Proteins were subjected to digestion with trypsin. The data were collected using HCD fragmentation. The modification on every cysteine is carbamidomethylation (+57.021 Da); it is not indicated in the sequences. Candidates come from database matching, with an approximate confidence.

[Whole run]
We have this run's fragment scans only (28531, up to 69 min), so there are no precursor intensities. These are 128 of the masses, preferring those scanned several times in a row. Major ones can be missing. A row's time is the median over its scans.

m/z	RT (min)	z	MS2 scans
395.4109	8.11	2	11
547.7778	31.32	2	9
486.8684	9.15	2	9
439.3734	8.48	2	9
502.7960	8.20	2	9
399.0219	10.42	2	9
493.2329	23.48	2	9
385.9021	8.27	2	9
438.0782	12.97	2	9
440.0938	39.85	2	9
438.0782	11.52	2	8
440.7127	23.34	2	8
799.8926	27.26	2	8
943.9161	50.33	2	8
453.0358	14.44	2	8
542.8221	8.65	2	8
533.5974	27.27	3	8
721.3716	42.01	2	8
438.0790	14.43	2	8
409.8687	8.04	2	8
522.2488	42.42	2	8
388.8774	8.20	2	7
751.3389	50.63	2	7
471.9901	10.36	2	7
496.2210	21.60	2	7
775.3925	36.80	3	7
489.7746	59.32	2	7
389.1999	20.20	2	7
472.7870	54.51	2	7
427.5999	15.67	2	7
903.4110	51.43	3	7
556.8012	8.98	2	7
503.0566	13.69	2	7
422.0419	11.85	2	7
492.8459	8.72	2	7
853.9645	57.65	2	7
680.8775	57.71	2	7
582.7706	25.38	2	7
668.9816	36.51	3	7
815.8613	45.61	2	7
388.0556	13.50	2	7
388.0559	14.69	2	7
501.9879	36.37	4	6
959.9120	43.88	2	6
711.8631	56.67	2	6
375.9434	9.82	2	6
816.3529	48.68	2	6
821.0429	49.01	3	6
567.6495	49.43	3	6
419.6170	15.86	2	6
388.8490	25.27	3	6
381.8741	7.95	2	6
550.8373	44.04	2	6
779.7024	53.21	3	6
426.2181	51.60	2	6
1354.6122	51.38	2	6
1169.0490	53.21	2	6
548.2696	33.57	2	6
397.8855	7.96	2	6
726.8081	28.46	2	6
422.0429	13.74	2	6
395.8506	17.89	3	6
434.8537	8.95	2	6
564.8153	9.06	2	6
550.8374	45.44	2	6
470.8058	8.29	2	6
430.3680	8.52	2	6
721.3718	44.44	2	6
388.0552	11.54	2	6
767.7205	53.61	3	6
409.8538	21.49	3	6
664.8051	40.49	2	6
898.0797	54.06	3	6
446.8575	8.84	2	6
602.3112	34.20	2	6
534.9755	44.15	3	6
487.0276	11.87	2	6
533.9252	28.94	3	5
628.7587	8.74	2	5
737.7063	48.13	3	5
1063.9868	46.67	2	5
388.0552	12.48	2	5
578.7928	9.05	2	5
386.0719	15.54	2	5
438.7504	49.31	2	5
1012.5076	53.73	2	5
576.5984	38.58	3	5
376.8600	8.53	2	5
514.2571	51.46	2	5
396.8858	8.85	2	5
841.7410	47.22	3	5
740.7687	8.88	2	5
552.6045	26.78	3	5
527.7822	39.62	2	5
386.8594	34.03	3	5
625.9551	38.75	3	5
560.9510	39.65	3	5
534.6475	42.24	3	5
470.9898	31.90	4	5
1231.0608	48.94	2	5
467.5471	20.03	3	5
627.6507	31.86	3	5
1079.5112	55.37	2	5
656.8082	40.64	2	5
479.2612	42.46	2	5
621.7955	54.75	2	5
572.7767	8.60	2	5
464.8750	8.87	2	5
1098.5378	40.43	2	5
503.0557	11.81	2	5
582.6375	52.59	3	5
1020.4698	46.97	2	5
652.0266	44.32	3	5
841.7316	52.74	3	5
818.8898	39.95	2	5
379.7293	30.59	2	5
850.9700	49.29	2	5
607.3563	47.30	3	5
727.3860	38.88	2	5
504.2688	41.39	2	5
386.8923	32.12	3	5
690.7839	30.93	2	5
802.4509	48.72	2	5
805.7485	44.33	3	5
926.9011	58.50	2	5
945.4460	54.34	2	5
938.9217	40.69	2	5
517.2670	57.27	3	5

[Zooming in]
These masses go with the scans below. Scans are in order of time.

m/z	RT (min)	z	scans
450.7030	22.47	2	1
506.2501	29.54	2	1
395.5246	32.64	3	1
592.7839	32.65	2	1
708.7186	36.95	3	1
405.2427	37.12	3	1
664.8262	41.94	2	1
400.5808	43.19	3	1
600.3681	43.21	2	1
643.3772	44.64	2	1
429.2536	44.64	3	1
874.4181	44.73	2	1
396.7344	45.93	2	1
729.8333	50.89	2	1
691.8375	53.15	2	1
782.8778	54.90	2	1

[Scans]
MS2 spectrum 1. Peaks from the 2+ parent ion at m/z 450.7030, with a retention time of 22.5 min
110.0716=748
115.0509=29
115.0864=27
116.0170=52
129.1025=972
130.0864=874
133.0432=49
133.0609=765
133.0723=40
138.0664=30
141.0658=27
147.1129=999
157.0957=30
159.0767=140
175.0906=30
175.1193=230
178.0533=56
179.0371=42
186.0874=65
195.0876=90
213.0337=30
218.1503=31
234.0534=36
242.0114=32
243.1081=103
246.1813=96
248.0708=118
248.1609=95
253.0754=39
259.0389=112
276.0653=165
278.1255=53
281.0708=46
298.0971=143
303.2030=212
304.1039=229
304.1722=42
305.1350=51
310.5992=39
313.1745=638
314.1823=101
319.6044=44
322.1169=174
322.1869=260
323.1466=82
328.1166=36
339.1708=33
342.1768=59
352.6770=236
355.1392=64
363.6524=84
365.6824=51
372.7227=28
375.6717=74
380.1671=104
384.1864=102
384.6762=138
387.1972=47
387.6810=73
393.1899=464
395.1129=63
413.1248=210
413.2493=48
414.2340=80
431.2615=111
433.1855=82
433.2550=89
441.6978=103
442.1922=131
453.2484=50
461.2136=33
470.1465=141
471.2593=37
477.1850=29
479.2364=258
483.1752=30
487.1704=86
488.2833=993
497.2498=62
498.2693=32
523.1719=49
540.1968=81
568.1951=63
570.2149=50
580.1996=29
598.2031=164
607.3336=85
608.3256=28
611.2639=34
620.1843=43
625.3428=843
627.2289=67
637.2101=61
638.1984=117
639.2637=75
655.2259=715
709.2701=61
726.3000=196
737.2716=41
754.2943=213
Peak identities: y1 at 147.11, y5 at 488.28, y1-H2O at 129.10, y1-NH3 at 130.09, y6 at 625.34, immonium H at 110.07, b6 at 655.23, y6²⁺ at 313.17, y7²⁺ at 393.19, b7 at 754.29, y3 at 303.20, b3 at 413.12, a7 at 726.30, b2 at 276.07, b5 at 598.20, CH internal at 298.10, b4 at 470.15, y7-NH3²⁺ at 384.68, precursor-NH3²⁺ at 442.19, a2 at 248.07, b6-NH3 at 638.20, y4 at 431.26, HGQG internal at 380.17, precursor-H2O²⁺ at 441.70, GQG internal at 243.11, y2 at 246.18, HG internal at 195.09, HGQ internal at 323.15, y4-NH3 at 414.23, a6 at 627.23, GQ internal at 186.09, b3-H2O at 395.11, b6-H2O at 637.21, GQGV internal at 342.18, immonium C(cam) at 133.04, y4-H2O at 413.25, b6-NH3²⁺ at 319.60, b7-NH3 at 737.27, y5-NH3 at 471.26, b6²⁺ at 328.12, CHGQ internal at 483.18, GV internal at 157.10, b5-H2O at 580.20
Peptide call: DCHGQGVK
Match confidence: confident, 99%

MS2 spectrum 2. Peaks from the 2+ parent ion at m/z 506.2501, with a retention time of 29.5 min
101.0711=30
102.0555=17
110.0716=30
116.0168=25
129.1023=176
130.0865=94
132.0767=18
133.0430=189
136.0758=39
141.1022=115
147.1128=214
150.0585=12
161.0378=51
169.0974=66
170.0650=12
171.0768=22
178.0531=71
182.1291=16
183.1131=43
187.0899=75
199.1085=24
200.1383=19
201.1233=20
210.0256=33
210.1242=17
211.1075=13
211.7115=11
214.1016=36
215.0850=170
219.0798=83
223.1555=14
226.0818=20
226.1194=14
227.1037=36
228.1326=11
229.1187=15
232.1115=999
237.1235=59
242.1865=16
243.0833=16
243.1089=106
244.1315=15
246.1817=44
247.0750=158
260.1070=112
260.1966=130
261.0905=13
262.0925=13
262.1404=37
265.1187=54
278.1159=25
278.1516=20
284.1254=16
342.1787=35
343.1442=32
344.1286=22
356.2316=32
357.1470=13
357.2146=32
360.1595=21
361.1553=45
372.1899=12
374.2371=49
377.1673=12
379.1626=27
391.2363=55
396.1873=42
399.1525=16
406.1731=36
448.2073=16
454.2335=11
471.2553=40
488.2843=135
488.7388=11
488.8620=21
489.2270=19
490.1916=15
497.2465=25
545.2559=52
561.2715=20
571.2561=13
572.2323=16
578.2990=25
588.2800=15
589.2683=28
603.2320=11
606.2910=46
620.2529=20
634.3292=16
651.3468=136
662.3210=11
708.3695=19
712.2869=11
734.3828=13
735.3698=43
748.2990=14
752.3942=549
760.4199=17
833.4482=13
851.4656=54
Peak identities: a2 at 232.11, y6 at 752.39, y1 at 147.11, a1 at 133.04, y1-H2O at 129.10, y5 at 651.35, y4 at 488.28, b2 at 260.11, NQ internal at 243.11, y1-NH3 at 130.09, TY-CO internal at 237.12, y7 at 851.47, TY internal at 265.12, y3 at 374.24, b3 at 361.16, y2 at 246.18, y6-NH3 at 735.37, VT-H2O internal at 183.11, y4-NH3 at 471.26, immonium Y at 136.08, YNQ internal at 406.17, NQV internal at 342.18, b3-H2O at 343.14, y3-NH3 at 357.21, y3-H2O at 356.23, immonium Q at 101.07, TYN internal at 379.16, YN internal at 278.12, precursor-H2O²⁺ at 497.25, b5-H2O at 620.25, VT internal at 201.12, QV-CO internal at 200.14, y6-H2O at 734.38, y7-H2O at 833.45, QV internal at 228.13
Peptide call: CVTYNQVK
Match confidence: confident, 99%

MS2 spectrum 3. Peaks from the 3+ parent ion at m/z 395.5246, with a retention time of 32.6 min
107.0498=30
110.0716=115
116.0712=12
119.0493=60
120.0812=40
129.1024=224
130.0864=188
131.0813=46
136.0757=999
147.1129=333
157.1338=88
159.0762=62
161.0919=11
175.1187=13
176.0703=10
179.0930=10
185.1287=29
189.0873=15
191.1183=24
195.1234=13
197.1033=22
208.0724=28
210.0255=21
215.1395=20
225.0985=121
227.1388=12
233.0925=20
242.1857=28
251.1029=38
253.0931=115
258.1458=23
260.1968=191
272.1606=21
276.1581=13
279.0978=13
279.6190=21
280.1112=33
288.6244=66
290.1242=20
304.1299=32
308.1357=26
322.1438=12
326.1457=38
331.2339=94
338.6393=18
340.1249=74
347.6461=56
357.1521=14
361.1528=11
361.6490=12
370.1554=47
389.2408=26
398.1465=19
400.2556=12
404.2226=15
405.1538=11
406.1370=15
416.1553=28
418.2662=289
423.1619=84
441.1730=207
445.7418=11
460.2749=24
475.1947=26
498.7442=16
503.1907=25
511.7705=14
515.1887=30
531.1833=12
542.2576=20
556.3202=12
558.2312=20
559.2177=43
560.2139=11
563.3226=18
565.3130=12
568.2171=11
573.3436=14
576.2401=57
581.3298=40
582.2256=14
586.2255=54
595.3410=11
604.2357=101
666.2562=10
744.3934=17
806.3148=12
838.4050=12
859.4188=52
Peak identities: immonium Y at 136.08, y1 at 147.11, y4 at 418.27, y1-H2O at 129.10, b4 at 441.17, y2 at 260.20, y1-NH3 at 130.09, SH internal at 225.10, HD internal at 253.09, immonium H at 110.07, b5 at 604.24, y3 at 331.23, AL-CO internal at 157.13, b4-H2O at 423.16, SHD internal at 340.12, SA internal at 159.08, a5 at 576.24, b5-H2O at 586.23, y7 at 859.42, SA-CO internal at 131.08, y5 at 581.33, b3 at 326.15, YS internal at 251.10, AL internal at 185.13, y2-H2O at 242.19, HDY internal at 416.16, b3-H2O at 308.14, SHDY internal at 503.19, SH-CO internal at 197.10, SAL internal at 272.16, YS-H2O internal at 233.09, y9²⁺ at 542.26, y5-H2O at 563.32, y6 at 744.39, y8²⁺ at 498.74, b2 at 189.09, DY internal at 279.10, y4-H2O at 400.26, a2 at 161.09
Peptide call: TSHDYYSALK
Match confidence: confident, 99%

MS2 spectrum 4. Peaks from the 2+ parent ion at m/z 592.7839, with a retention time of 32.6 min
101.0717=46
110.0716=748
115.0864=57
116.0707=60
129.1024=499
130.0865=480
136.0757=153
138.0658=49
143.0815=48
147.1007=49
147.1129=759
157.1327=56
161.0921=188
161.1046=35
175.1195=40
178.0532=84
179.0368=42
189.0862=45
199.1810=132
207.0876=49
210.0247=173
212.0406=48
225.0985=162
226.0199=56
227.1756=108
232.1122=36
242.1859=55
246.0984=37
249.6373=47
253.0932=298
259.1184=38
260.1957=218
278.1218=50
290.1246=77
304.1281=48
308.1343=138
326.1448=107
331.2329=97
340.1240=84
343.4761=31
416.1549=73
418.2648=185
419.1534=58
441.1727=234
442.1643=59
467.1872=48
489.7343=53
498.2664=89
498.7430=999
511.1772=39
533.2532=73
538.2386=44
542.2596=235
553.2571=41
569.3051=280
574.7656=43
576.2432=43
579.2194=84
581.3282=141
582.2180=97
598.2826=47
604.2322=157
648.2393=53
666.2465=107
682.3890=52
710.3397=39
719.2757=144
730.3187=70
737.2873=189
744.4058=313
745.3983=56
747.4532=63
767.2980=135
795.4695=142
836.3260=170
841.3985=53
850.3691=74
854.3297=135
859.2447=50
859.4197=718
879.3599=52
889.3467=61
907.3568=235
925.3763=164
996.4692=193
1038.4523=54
Same neutral mass as scan 3, at another charge and at about the same time. Recurring here: that scan's y1, y2, y3, y4, y5, y7, y8²⁺ and y9²⁺.
Peak identities: y8²⁺ at 498.74, y1 at 147.11, immonium H at 110.07, y7 at 859.42, y1-H2O at 129.10, y1-NH3 at 130.09, HD internal at 253.09, b8-H2O at 907.36, y9²⁺ at 542.26, b4 at 441.17, y2 at 260.20, y8 at 996.47, a2 at 161.09, y4 at 418.26, b7-H2O at 836.33, b8 at 925.38, SH internal at 225.10, b5 at 604.23, immonium Y at 136.08, y5 at 581.33, b3-H2O at 308.13, b7 at 854.33, b6 at 767.30, b3 at 326.14, y3 at 331.23, HDYY internal at 579.22, SHD internal at 340.12, y9-H2O²⁺ at 533.25, HDY internal at 416.15, y2-H2O at 242.19, b9 at 1038.45, y8-H2O²⁺ at 489.73, y7-H2O at 841.40, SH-H2O internal at 207.09, b2 at 189.09, a5 at 576.24
Peptide call: TSHDYYSALK
Match confidence: confident, 99%

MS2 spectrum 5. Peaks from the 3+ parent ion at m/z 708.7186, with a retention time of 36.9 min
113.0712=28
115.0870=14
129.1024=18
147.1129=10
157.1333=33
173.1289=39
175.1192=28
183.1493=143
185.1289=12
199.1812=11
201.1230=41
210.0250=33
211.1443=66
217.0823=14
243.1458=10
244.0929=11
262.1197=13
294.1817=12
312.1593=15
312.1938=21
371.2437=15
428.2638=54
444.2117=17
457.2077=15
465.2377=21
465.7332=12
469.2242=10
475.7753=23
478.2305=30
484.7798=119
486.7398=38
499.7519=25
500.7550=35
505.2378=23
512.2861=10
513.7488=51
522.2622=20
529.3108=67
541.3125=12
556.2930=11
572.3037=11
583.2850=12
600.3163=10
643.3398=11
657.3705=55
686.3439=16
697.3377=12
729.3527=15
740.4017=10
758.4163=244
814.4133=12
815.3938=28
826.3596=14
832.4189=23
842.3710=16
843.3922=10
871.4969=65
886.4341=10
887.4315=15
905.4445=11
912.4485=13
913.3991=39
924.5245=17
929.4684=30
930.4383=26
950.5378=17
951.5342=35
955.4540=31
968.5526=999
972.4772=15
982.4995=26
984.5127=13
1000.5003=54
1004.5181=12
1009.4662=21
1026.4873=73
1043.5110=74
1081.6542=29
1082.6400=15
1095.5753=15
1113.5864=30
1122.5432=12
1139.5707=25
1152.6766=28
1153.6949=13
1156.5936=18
Peak identities: y9 at 968.55, y7 at 758.42, IP-CO internal at 183.15, y9²⁺ at 484.78, b9 at 1043.51, b9-NH3 at 1026.49, y5 at 529.31, IP internal at 211.14, y8 at 871.50, y6 at 657.37, y4 at 428.26, b9-NH3²⁺ at 513.75, b2 at 201.12, a2 at 173.13, b8²⁺ at 486.74, y9-NH3 at 951.53, AI-CO internal at 157.13, b8-NH3 at 955.45, b8-NH3²⁺ at 478.23, y10 at 1081.65, y1 at 175.12, y11 at 1152.68, b7 at 815.39, b10-NH3 at 1139.57, y9-H2O²⁺ at 475.78, PIT internal at 312.19, b9²⁺ at 522.26, b10 at 1156.59, b4 at 444.21, y9-H2O at 950.54, b6 at 686.34, b3-H2O at 312.16, y3 at 371.24, b8 at 972.48, SE internal at 217.08, AI internal at 185.13, y10²⁺ at 541.31, PIT-H2O internal at 294.18, b5 at 572.30, EN internal at 244.09, y7-H2O at 740.40, NK internal at 243.15, y5-NH3 at 512.29
Peptide call: ISENKNER(cit)AIPITQTGPVR
Match confidence: fairly confident, 90%

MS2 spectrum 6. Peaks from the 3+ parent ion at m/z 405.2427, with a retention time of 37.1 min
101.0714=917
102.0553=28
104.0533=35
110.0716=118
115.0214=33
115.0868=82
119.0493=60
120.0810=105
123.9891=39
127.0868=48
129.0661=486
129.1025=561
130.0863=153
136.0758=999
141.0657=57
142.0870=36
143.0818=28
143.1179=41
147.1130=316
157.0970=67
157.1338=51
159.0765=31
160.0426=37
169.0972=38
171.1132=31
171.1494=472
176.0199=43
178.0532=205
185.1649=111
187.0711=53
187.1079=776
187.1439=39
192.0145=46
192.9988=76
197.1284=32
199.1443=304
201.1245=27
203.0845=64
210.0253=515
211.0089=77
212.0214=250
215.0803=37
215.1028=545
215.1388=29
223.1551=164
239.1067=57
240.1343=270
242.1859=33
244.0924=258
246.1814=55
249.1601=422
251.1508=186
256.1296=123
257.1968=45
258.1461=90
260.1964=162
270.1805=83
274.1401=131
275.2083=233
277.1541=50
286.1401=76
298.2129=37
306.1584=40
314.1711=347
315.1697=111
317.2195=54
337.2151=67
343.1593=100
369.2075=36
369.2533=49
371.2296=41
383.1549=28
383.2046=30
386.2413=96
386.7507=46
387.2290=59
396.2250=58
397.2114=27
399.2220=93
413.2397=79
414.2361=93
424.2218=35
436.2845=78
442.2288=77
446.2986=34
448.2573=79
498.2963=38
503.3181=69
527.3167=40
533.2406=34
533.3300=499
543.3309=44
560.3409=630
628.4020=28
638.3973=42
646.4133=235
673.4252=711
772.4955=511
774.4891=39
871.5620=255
Peak identities: a2 at 101.07, y6 at 673.43, y5 at 560.34, y1-H2O at 129.10, y7 at 772.50, b2 at 129.07, DVV internal at 314.17, y1 at 147.11, b3 at 244.09, y8 at 871.56, y2 at 275.21, y1-NH3 at 130.09, b4 at 343.16, y3-H2O at 386.24, LGVE internal at 399.22, a5 at 414.24, VLG internal at 270.18, DVVV internal at 413.24, y8²⁺ at 436.28, b5 at 442.23, ADV internal at 286.14, y4 at 503.32, y6²⁺ at 337.22, y7²⁺ at 386.75, y2-H2O at 257.20, y10²⁺ at 543.33, VVV internal at 298.21, b5-H2O at 424.22, immonium E at 102.06
Peptide call: GADVVVLGVEKK
Match confidence: confident, 99%

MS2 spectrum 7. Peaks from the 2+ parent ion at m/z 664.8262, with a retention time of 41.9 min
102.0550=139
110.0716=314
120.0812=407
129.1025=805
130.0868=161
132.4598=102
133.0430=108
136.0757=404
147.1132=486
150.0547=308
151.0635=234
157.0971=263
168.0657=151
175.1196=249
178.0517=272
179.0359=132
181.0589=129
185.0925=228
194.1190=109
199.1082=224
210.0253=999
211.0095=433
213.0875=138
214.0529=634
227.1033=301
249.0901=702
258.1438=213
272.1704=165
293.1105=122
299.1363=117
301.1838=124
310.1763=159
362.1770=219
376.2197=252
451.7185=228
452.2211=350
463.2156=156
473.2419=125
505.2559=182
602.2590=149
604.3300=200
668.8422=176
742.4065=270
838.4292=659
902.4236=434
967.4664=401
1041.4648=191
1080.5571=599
Peak identities: y1-H2O at 129.10, b2 at 249.09, y7 at 838.43, y9 at 1080.56, y1 at 147.11, immonium F at 120.08, y8 at 967.47, y3 at 376.22, b2-CH4SO at 185.09, b3 at 362.18, y2-NH3 at 258.14, y5 at 604.33, y4 at 505.26, y1-NH3 at 130.09, ESFV internal at 463.22, immonium E at 102.06
Peptide call: TM(ox)LESFVETQK
Match confidence: confident, 99%

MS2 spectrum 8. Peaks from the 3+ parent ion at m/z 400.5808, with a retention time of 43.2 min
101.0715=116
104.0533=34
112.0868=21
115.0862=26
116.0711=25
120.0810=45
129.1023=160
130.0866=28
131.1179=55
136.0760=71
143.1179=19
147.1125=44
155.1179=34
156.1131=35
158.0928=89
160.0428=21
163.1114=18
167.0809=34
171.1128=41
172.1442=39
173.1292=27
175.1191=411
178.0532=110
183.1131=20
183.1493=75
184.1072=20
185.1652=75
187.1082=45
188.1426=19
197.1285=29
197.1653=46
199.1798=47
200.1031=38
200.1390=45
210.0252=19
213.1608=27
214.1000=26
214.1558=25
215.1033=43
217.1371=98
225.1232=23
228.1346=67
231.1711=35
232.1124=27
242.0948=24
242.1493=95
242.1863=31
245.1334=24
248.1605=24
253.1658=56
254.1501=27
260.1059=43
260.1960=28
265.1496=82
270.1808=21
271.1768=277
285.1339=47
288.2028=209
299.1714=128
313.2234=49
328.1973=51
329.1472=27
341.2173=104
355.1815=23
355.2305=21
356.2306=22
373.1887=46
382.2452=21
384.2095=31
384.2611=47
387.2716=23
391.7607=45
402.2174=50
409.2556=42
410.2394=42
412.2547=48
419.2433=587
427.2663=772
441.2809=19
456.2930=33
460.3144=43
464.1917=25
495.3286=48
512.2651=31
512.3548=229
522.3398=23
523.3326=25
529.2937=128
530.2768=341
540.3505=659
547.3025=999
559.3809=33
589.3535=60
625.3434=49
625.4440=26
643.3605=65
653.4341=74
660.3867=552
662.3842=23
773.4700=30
Peak identities: y4 at 547.30, b5 at 427.27, b6 at 540.35, y3 at 419.24, y5 at 660.39, y1 at 175.12, y4-NH3 at 530.28, b3 at 271.18, a6 at 512.35, y2 at 288.20, y4-H2O at 529.29, AAGV internal at 299.17, immonium Q at 101.07, AGVI internal at 341.22, MI-CO internal at 217.14, LQ internal at 242.15, y1-NH3 at 158.09, VI-CO internal at 185.17, b7 at 653.43, AGV internal at 228.13, y5-NH3 at 643.36, b3-H2O at 253.17, b4 at 328.20, y3-NH3 at 402.22, LQM internal at 373.19, b2 at 200.14, QM internal at 260.11, b5-NH3 at 410.24, b5-H2O at 409.26, a2 at 172.14, AAG internal at 200.10, immonium M at 104.05, y6 at 773.47, QM-CO internal at 232.11, b3-NH3 at 254.15, VI internal at 213.16, a7 at 625.44, LQ-CO internal at 214.16, MI internal at 245.13, b6-H2O at 522.34, GVI internal at 270.18, b8-H2O²⁺ at 382.25, immonium R-NH3 at 112.09, b2-NH3 at 183.11
Peptide call: KAAGVILQMIR
Match confidence: confident, 99%

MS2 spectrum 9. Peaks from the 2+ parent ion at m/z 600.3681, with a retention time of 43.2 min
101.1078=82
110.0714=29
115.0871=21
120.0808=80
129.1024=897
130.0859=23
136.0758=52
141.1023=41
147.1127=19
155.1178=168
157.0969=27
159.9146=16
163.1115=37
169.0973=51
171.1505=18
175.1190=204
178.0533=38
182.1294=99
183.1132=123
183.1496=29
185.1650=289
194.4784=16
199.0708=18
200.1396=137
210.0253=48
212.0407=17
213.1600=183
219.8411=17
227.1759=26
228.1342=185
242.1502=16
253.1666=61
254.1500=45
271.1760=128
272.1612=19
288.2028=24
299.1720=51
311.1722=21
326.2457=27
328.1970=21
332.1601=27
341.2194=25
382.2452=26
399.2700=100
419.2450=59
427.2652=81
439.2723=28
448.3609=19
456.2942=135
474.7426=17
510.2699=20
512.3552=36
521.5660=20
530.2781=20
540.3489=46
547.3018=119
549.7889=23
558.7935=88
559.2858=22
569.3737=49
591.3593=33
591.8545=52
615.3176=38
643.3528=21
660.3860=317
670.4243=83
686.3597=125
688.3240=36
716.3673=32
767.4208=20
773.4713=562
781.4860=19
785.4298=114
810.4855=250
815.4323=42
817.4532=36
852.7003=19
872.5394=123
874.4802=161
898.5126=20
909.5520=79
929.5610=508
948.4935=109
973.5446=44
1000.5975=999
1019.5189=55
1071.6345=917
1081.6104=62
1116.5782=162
Same neutral mass as scan 8, at another charge and at about the same time. The peaks in common include scan 8's b5, b6, y1, y2, y3, y4, y5 and y6.
Peak identities: y9 at 1000.60, y10 at 1071.63, GV-CO internal at 129.10, y6 at 773.47, y8 at 929.56, y5 at 660.39, y1 at 175.12, AGV internal at 228.13, b2 at 200.14, b3 at 271.18, b2-NH3 at 183.11, y7 at 872.54, y4 at 547.30, a5 at 399.27, b2-H2O at 182.13, a1 at 101.11, b5 at 427.27, b3-H2O at 253.17, y3 at 419.25, precursor-NH3²⁺ at 591.85, AAGV internal at 299.17, b6 at 540.35, b3-NH3 at 254.15, a6 at 512.36, precursor-H2O²⁺ at 591.36, GV internal at 157.10, IL internal at 227.18, b8-H2O²⁺ at 382.25, AGVI internal at 341.22, y2 at 288.20, b4 at 328.20, b4-NH3 at 311.17, y4-NH3 at 530.28, b8 at 781.49, LQ internal at 242.15
Peptide call: KAAGVILQMIR
Match confidence: confident, 99%
Further peaks fit a co-eluting peptide: LVLVDGSPAYVATHTTR, charge 3, m/z 600.66; its peaks: b2 at 213.16, b3 at 326.25, y5 at 615.32, y6 at 686.36, y7 at 785.43, y8 at 948.49, y10 at 1116.58

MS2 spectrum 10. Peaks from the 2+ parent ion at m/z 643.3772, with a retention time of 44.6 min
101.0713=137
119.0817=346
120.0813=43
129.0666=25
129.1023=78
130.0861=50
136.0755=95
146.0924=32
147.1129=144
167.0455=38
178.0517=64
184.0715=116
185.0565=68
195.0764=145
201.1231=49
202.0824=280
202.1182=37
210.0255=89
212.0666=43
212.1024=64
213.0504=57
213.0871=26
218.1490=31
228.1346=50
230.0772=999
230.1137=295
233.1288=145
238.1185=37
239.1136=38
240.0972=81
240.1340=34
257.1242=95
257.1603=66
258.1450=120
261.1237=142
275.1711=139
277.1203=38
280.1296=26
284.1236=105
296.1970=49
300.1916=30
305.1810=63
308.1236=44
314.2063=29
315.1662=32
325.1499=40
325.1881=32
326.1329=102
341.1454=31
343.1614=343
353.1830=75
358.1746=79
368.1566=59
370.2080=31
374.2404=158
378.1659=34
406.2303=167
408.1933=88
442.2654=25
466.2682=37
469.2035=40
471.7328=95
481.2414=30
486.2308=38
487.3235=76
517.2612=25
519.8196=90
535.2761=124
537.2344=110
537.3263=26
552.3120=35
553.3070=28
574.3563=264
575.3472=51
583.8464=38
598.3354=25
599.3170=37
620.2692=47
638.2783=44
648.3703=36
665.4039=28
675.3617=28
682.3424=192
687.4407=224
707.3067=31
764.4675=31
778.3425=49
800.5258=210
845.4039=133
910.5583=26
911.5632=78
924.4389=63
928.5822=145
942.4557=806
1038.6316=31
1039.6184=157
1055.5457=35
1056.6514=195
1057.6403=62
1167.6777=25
Peak identities: b2 at 230.11, y5 at 574.36, y6 at 687.44, y7 at 800.53, y9 at 1056.65, y3 at 374.24, y9-NH3 at 1039.62, y8 at 928.58, y1 at 147.11, y2 at 275.17, immonium Q at 101.07, y2-NH3 at 258.15, y9-H2O²⁺ at 519.82, b3 at 358.17, y8-NH3 at 911.56, y1-H2O at 129.10, y4 at 487.32, y2-H2O at 257.16, b2-H2O at 212.10, y1-NH3 at 130.09, LLS-H2O internal at 296.20, b4-NH3 at 469.20, y10-H2O²⁺ at 583.85, b4 at 486.23, a2 at 202.12, b5 at 599.32, y9-H2O at 1038.63, b3-NH3 at 341.15, QQL internal at 370.21, SIV internal at 300.19, LLS internal at 314.21, b2-NH3 at 213.09, y10-NH3 at 1167.68, QLLS internal at 442.27
Peptide call: TQQQLLSIVQK
Match confidence: confident, 99%
Further peaks fit a co-eluting peptide: NDIPYFETSAK, charge 2, m/z 642.81; its peaks: y2 at 218.15, b2 at 230.08, y3 at 305.18, b3 at 343.16, y4 at 406.23, y5 at 535.28, y6 at 682.34, y7 at 845.40, y8 at 942.46, y9 at 1055.55

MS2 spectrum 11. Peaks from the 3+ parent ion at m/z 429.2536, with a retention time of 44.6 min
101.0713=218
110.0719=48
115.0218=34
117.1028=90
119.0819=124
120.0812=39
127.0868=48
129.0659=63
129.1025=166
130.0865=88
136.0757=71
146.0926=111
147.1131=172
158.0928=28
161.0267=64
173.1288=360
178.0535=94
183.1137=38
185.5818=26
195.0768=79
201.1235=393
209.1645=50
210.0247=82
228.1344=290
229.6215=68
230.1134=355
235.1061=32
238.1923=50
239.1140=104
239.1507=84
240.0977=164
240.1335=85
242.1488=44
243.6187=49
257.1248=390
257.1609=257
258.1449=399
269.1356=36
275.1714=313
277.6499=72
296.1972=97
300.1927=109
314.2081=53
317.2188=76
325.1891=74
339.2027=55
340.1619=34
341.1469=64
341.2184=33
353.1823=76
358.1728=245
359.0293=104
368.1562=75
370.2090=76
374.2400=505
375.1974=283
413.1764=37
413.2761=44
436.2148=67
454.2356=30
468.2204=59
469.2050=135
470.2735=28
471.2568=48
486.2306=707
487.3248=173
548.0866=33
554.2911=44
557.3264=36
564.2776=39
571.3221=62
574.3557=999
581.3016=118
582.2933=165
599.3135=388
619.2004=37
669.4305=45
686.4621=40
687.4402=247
Same neutral mass as scan 10, at another charge and at about the same time. Shared peaks include scan 10's b4, b5, y1, y2, y3, y4, y5 and y6.
Peak identities: y5 at 574.36, b4 at 486.23, y3 at 374.24, y2-NH3 at 258.14, LS internal at 201.12, QQ internal at 257.12, b5 at 599.31, LS-CO internal at 173.13, b2 at 230.11, y2 at 275.17, VQ internal at 228.13, y2-H2O at 257.16, y6 at 687.44, b3 at 358.17, immonium Q at 101.07, y4 at 487.32, y1 at 147.11, y1-H2O at 129.10, b5-NH3 at 582.29, b4-NH3 at 469.21, b5-H2O at 581.30, SIV internal at 300.19, LLS-H2O internal at 296.20, y1-NH3 at 130.09, QQL internal at 370.21, b3-NH3 at 341.15, a5 at 571.32, b4-H2O at 468.22, LLS internal at 314.21, y6-H2O at 669.43, QL internal at 242.15, LSIV internal at 413.28, LS-H2O internal at 183.11, y5-NH3 at 557.33, b3-H2O at 340.16, IVQ internal at 341.22
Peptide call: TQQQLLSIVQK
Match confidence: confident, 99%

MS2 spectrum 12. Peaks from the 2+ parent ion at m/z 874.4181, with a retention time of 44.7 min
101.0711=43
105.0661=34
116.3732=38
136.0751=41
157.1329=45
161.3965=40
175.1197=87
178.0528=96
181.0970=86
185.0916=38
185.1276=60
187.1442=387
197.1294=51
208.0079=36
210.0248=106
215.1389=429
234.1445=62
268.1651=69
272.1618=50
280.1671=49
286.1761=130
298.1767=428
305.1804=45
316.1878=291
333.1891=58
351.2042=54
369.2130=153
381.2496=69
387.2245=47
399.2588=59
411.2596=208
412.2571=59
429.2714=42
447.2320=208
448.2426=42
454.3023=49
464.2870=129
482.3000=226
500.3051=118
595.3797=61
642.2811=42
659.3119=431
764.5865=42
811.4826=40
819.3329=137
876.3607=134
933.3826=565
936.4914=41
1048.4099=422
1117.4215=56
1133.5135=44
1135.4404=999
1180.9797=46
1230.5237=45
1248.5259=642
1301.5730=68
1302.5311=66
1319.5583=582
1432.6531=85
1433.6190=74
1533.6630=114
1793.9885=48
Peak identities: y11 at 1135.44, y12 at 1248.53, y13 at 1319.56, y9 at 933.38, y6 at 659.31, b2 at 215.14, b3-H2O at 298.18, y10 at 1048.41, a2 at 187.14, b3 at 316.19, b5-H2O at 482.30, b4-H2O at 411.26, y4 at 447.23, y7 at 819.33, y8 at 876.36, TIA internal at 286.18, b5 at 500.31, y1 at 175.12, y14 at 1432.65, TIA-H2O internal at 268.17, y13-H2O at 1301.57, y13-NH3 at 1302.53, b6-H2O at 595.38, IA internal at 185.13, LTIA internal at 399.26, y3 at 333.19, y11-H2O at 1117.42, b2-H2O at 197.13, ALS internal at 272.16, y12-H2O at 1230.52, IA-CO internal at 157.13, y6-NH3 at 642.28, b4 at 429.27
Peptide call: TLTIALSDGGCPDNTGR
Match confidence: confident, 99%

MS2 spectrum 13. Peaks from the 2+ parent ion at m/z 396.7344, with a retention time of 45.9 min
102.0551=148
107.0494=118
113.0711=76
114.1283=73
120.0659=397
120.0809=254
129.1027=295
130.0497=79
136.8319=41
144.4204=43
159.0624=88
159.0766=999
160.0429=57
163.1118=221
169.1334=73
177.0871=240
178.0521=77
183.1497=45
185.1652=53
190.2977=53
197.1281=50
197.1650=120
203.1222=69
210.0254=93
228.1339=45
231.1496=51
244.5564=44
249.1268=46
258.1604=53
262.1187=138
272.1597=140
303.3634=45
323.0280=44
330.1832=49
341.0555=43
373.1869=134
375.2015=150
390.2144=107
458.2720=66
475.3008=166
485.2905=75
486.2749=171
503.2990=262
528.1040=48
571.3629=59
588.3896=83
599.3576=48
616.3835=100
Peak identities: y2-H2O at 159.08, y1 at 120.07, b4 at 503.30, immonium F at 120.08, y2 at 177.09, b4-NH3 at 486.27, a4 at 475.30, FNI internal at 375.20, y1-H2O at 102.06, y3-H2O at 272.16, FN internal at 262.12, b3-NH3 at 373.19, b3 at 390.21, b5 at 616.38, a5 at 588.39, b4-H2O at 485.29, b2-H2O at 258.16, b5-NH3 at 599.36, NI internal at 228.13
Peptide call: KFNILGT
Match confidence: fairly confident, 95%

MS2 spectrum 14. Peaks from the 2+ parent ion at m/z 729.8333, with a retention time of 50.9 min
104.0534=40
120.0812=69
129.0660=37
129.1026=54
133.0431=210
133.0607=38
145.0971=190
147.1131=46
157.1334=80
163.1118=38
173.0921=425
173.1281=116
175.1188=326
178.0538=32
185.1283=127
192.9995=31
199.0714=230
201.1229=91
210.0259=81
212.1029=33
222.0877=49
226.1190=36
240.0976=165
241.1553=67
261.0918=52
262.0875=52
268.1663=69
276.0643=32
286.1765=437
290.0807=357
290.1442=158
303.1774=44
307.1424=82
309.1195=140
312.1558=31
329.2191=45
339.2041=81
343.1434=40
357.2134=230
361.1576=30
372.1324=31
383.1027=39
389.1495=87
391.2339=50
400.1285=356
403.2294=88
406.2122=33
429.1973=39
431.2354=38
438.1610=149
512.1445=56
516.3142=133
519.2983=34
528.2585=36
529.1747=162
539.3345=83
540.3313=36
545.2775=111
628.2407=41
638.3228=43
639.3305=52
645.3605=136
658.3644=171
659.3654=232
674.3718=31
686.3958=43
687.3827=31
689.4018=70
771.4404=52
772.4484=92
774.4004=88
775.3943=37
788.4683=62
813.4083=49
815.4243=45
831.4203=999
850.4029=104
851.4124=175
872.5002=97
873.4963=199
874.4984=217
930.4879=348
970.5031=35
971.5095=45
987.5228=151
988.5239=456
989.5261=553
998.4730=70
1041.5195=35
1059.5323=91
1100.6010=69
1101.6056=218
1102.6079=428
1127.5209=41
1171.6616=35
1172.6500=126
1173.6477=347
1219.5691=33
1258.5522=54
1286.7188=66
Peak identities: y7 at 831.42, b3 at 400.13, y8 at 930.49, y1 at 175.12, immonium C(cam) at 133.04, b2 at 240.10, b4 at 529.17, y2 at 290.14, y5 at 645.36, y4 at 516.31, y9 at 1059.53, y6 at 774.40, y3 at 403.23, CEV internal at 389.15, b4-NH3 at 512.14, y7-H2O at 813.41, b2-H2O at 222.09, b5 at 628.24, b3-NH3 at 383.10, GEEL internal at 429.20, y9-H2O at 1041.52, a2 at 212.10, y10 at 1219.57, a3 at 372.13
Peptide call: (pyro)-QQCEVGEELIDR
Match confidence: confident, 99%
Further peaks fit a co-eluting peptide: TALAIDTIINQQR, charge 2, m/z 728.91; its peaks: b2 at 173.09, b3 at 286.18, y2 at 303.18, b4 at 357.21, y3 at 431.24, y4 at 545.28, y5 at 658.36, y7 at 872.50, y8 at 987.52, y9 at 1100.60

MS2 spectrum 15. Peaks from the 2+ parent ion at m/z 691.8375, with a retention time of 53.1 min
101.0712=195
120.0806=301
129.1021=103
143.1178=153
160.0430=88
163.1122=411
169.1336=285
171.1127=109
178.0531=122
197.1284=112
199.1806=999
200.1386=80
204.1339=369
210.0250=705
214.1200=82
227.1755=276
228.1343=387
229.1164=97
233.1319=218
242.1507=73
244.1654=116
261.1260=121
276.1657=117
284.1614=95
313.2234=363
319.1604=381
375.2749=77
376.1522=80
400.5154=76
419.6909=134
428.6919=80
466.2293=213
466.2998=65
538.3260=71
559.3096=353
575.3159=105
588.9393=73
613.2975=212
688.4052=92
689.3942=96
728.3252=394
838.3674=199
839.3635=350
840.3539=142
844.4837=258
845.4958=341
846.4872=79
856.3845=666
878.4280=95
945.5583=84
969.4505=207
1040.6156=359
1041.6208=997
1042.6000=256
Peak identities: -
Peptide call: unassigned

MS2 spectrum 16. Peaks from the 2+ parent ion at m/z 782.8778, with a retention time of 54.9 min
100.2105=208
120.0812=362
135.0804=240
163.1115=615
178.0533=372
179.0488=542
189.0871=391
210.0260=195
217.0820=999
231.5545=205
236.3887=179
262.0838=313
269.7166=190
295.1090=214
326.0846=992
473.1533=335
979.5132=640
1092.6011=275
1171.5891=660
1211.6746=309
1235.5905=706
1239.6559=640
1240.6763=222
Peak identities: b2 at 217.08, y2 at 326.08, y10 at 1235.59, y10-CH4SO at 1171.59, b9 at 979.51, y1 at 179.05, a2 at 189.09, immonium F at 120.08, y3 at 473.15, y2-CH4SO at 262.08, b10 at 1092.60, FM(ox) internal at 295.11
Peptide call: SELPGRPLELFM(ox)C
Match confidence: confident, 99%

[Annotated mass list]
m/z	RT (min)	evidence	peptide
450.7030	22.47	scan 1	DCHGQGVK
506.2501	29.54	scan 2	CVTYNQVK
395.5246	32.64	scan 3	TSHDYYSALK
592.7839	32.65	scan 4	TSHDYYSALK
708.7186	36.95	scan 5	ISENKNER(cit)AIPITQTGPVR
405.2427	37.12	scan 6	GADVVVLGVEKK
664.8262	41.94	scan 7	TM(ox)LESFVETQK
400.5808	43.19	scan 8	KAAGVILQMIR
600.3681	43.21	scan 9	KAAGVILQMIR
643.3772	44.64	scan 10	TQQQLLSIVQK
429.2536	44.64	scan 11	TQQQLLSIVQK
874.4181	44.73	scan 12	TLTIALSDGGCPDNTGR
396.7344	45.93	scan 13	KFNILGT
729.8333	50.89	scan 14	(pyro)-QQCEVGEELIDR
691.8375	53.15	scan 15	no label
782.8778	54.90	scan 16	SELPGRPLELFM(ox)C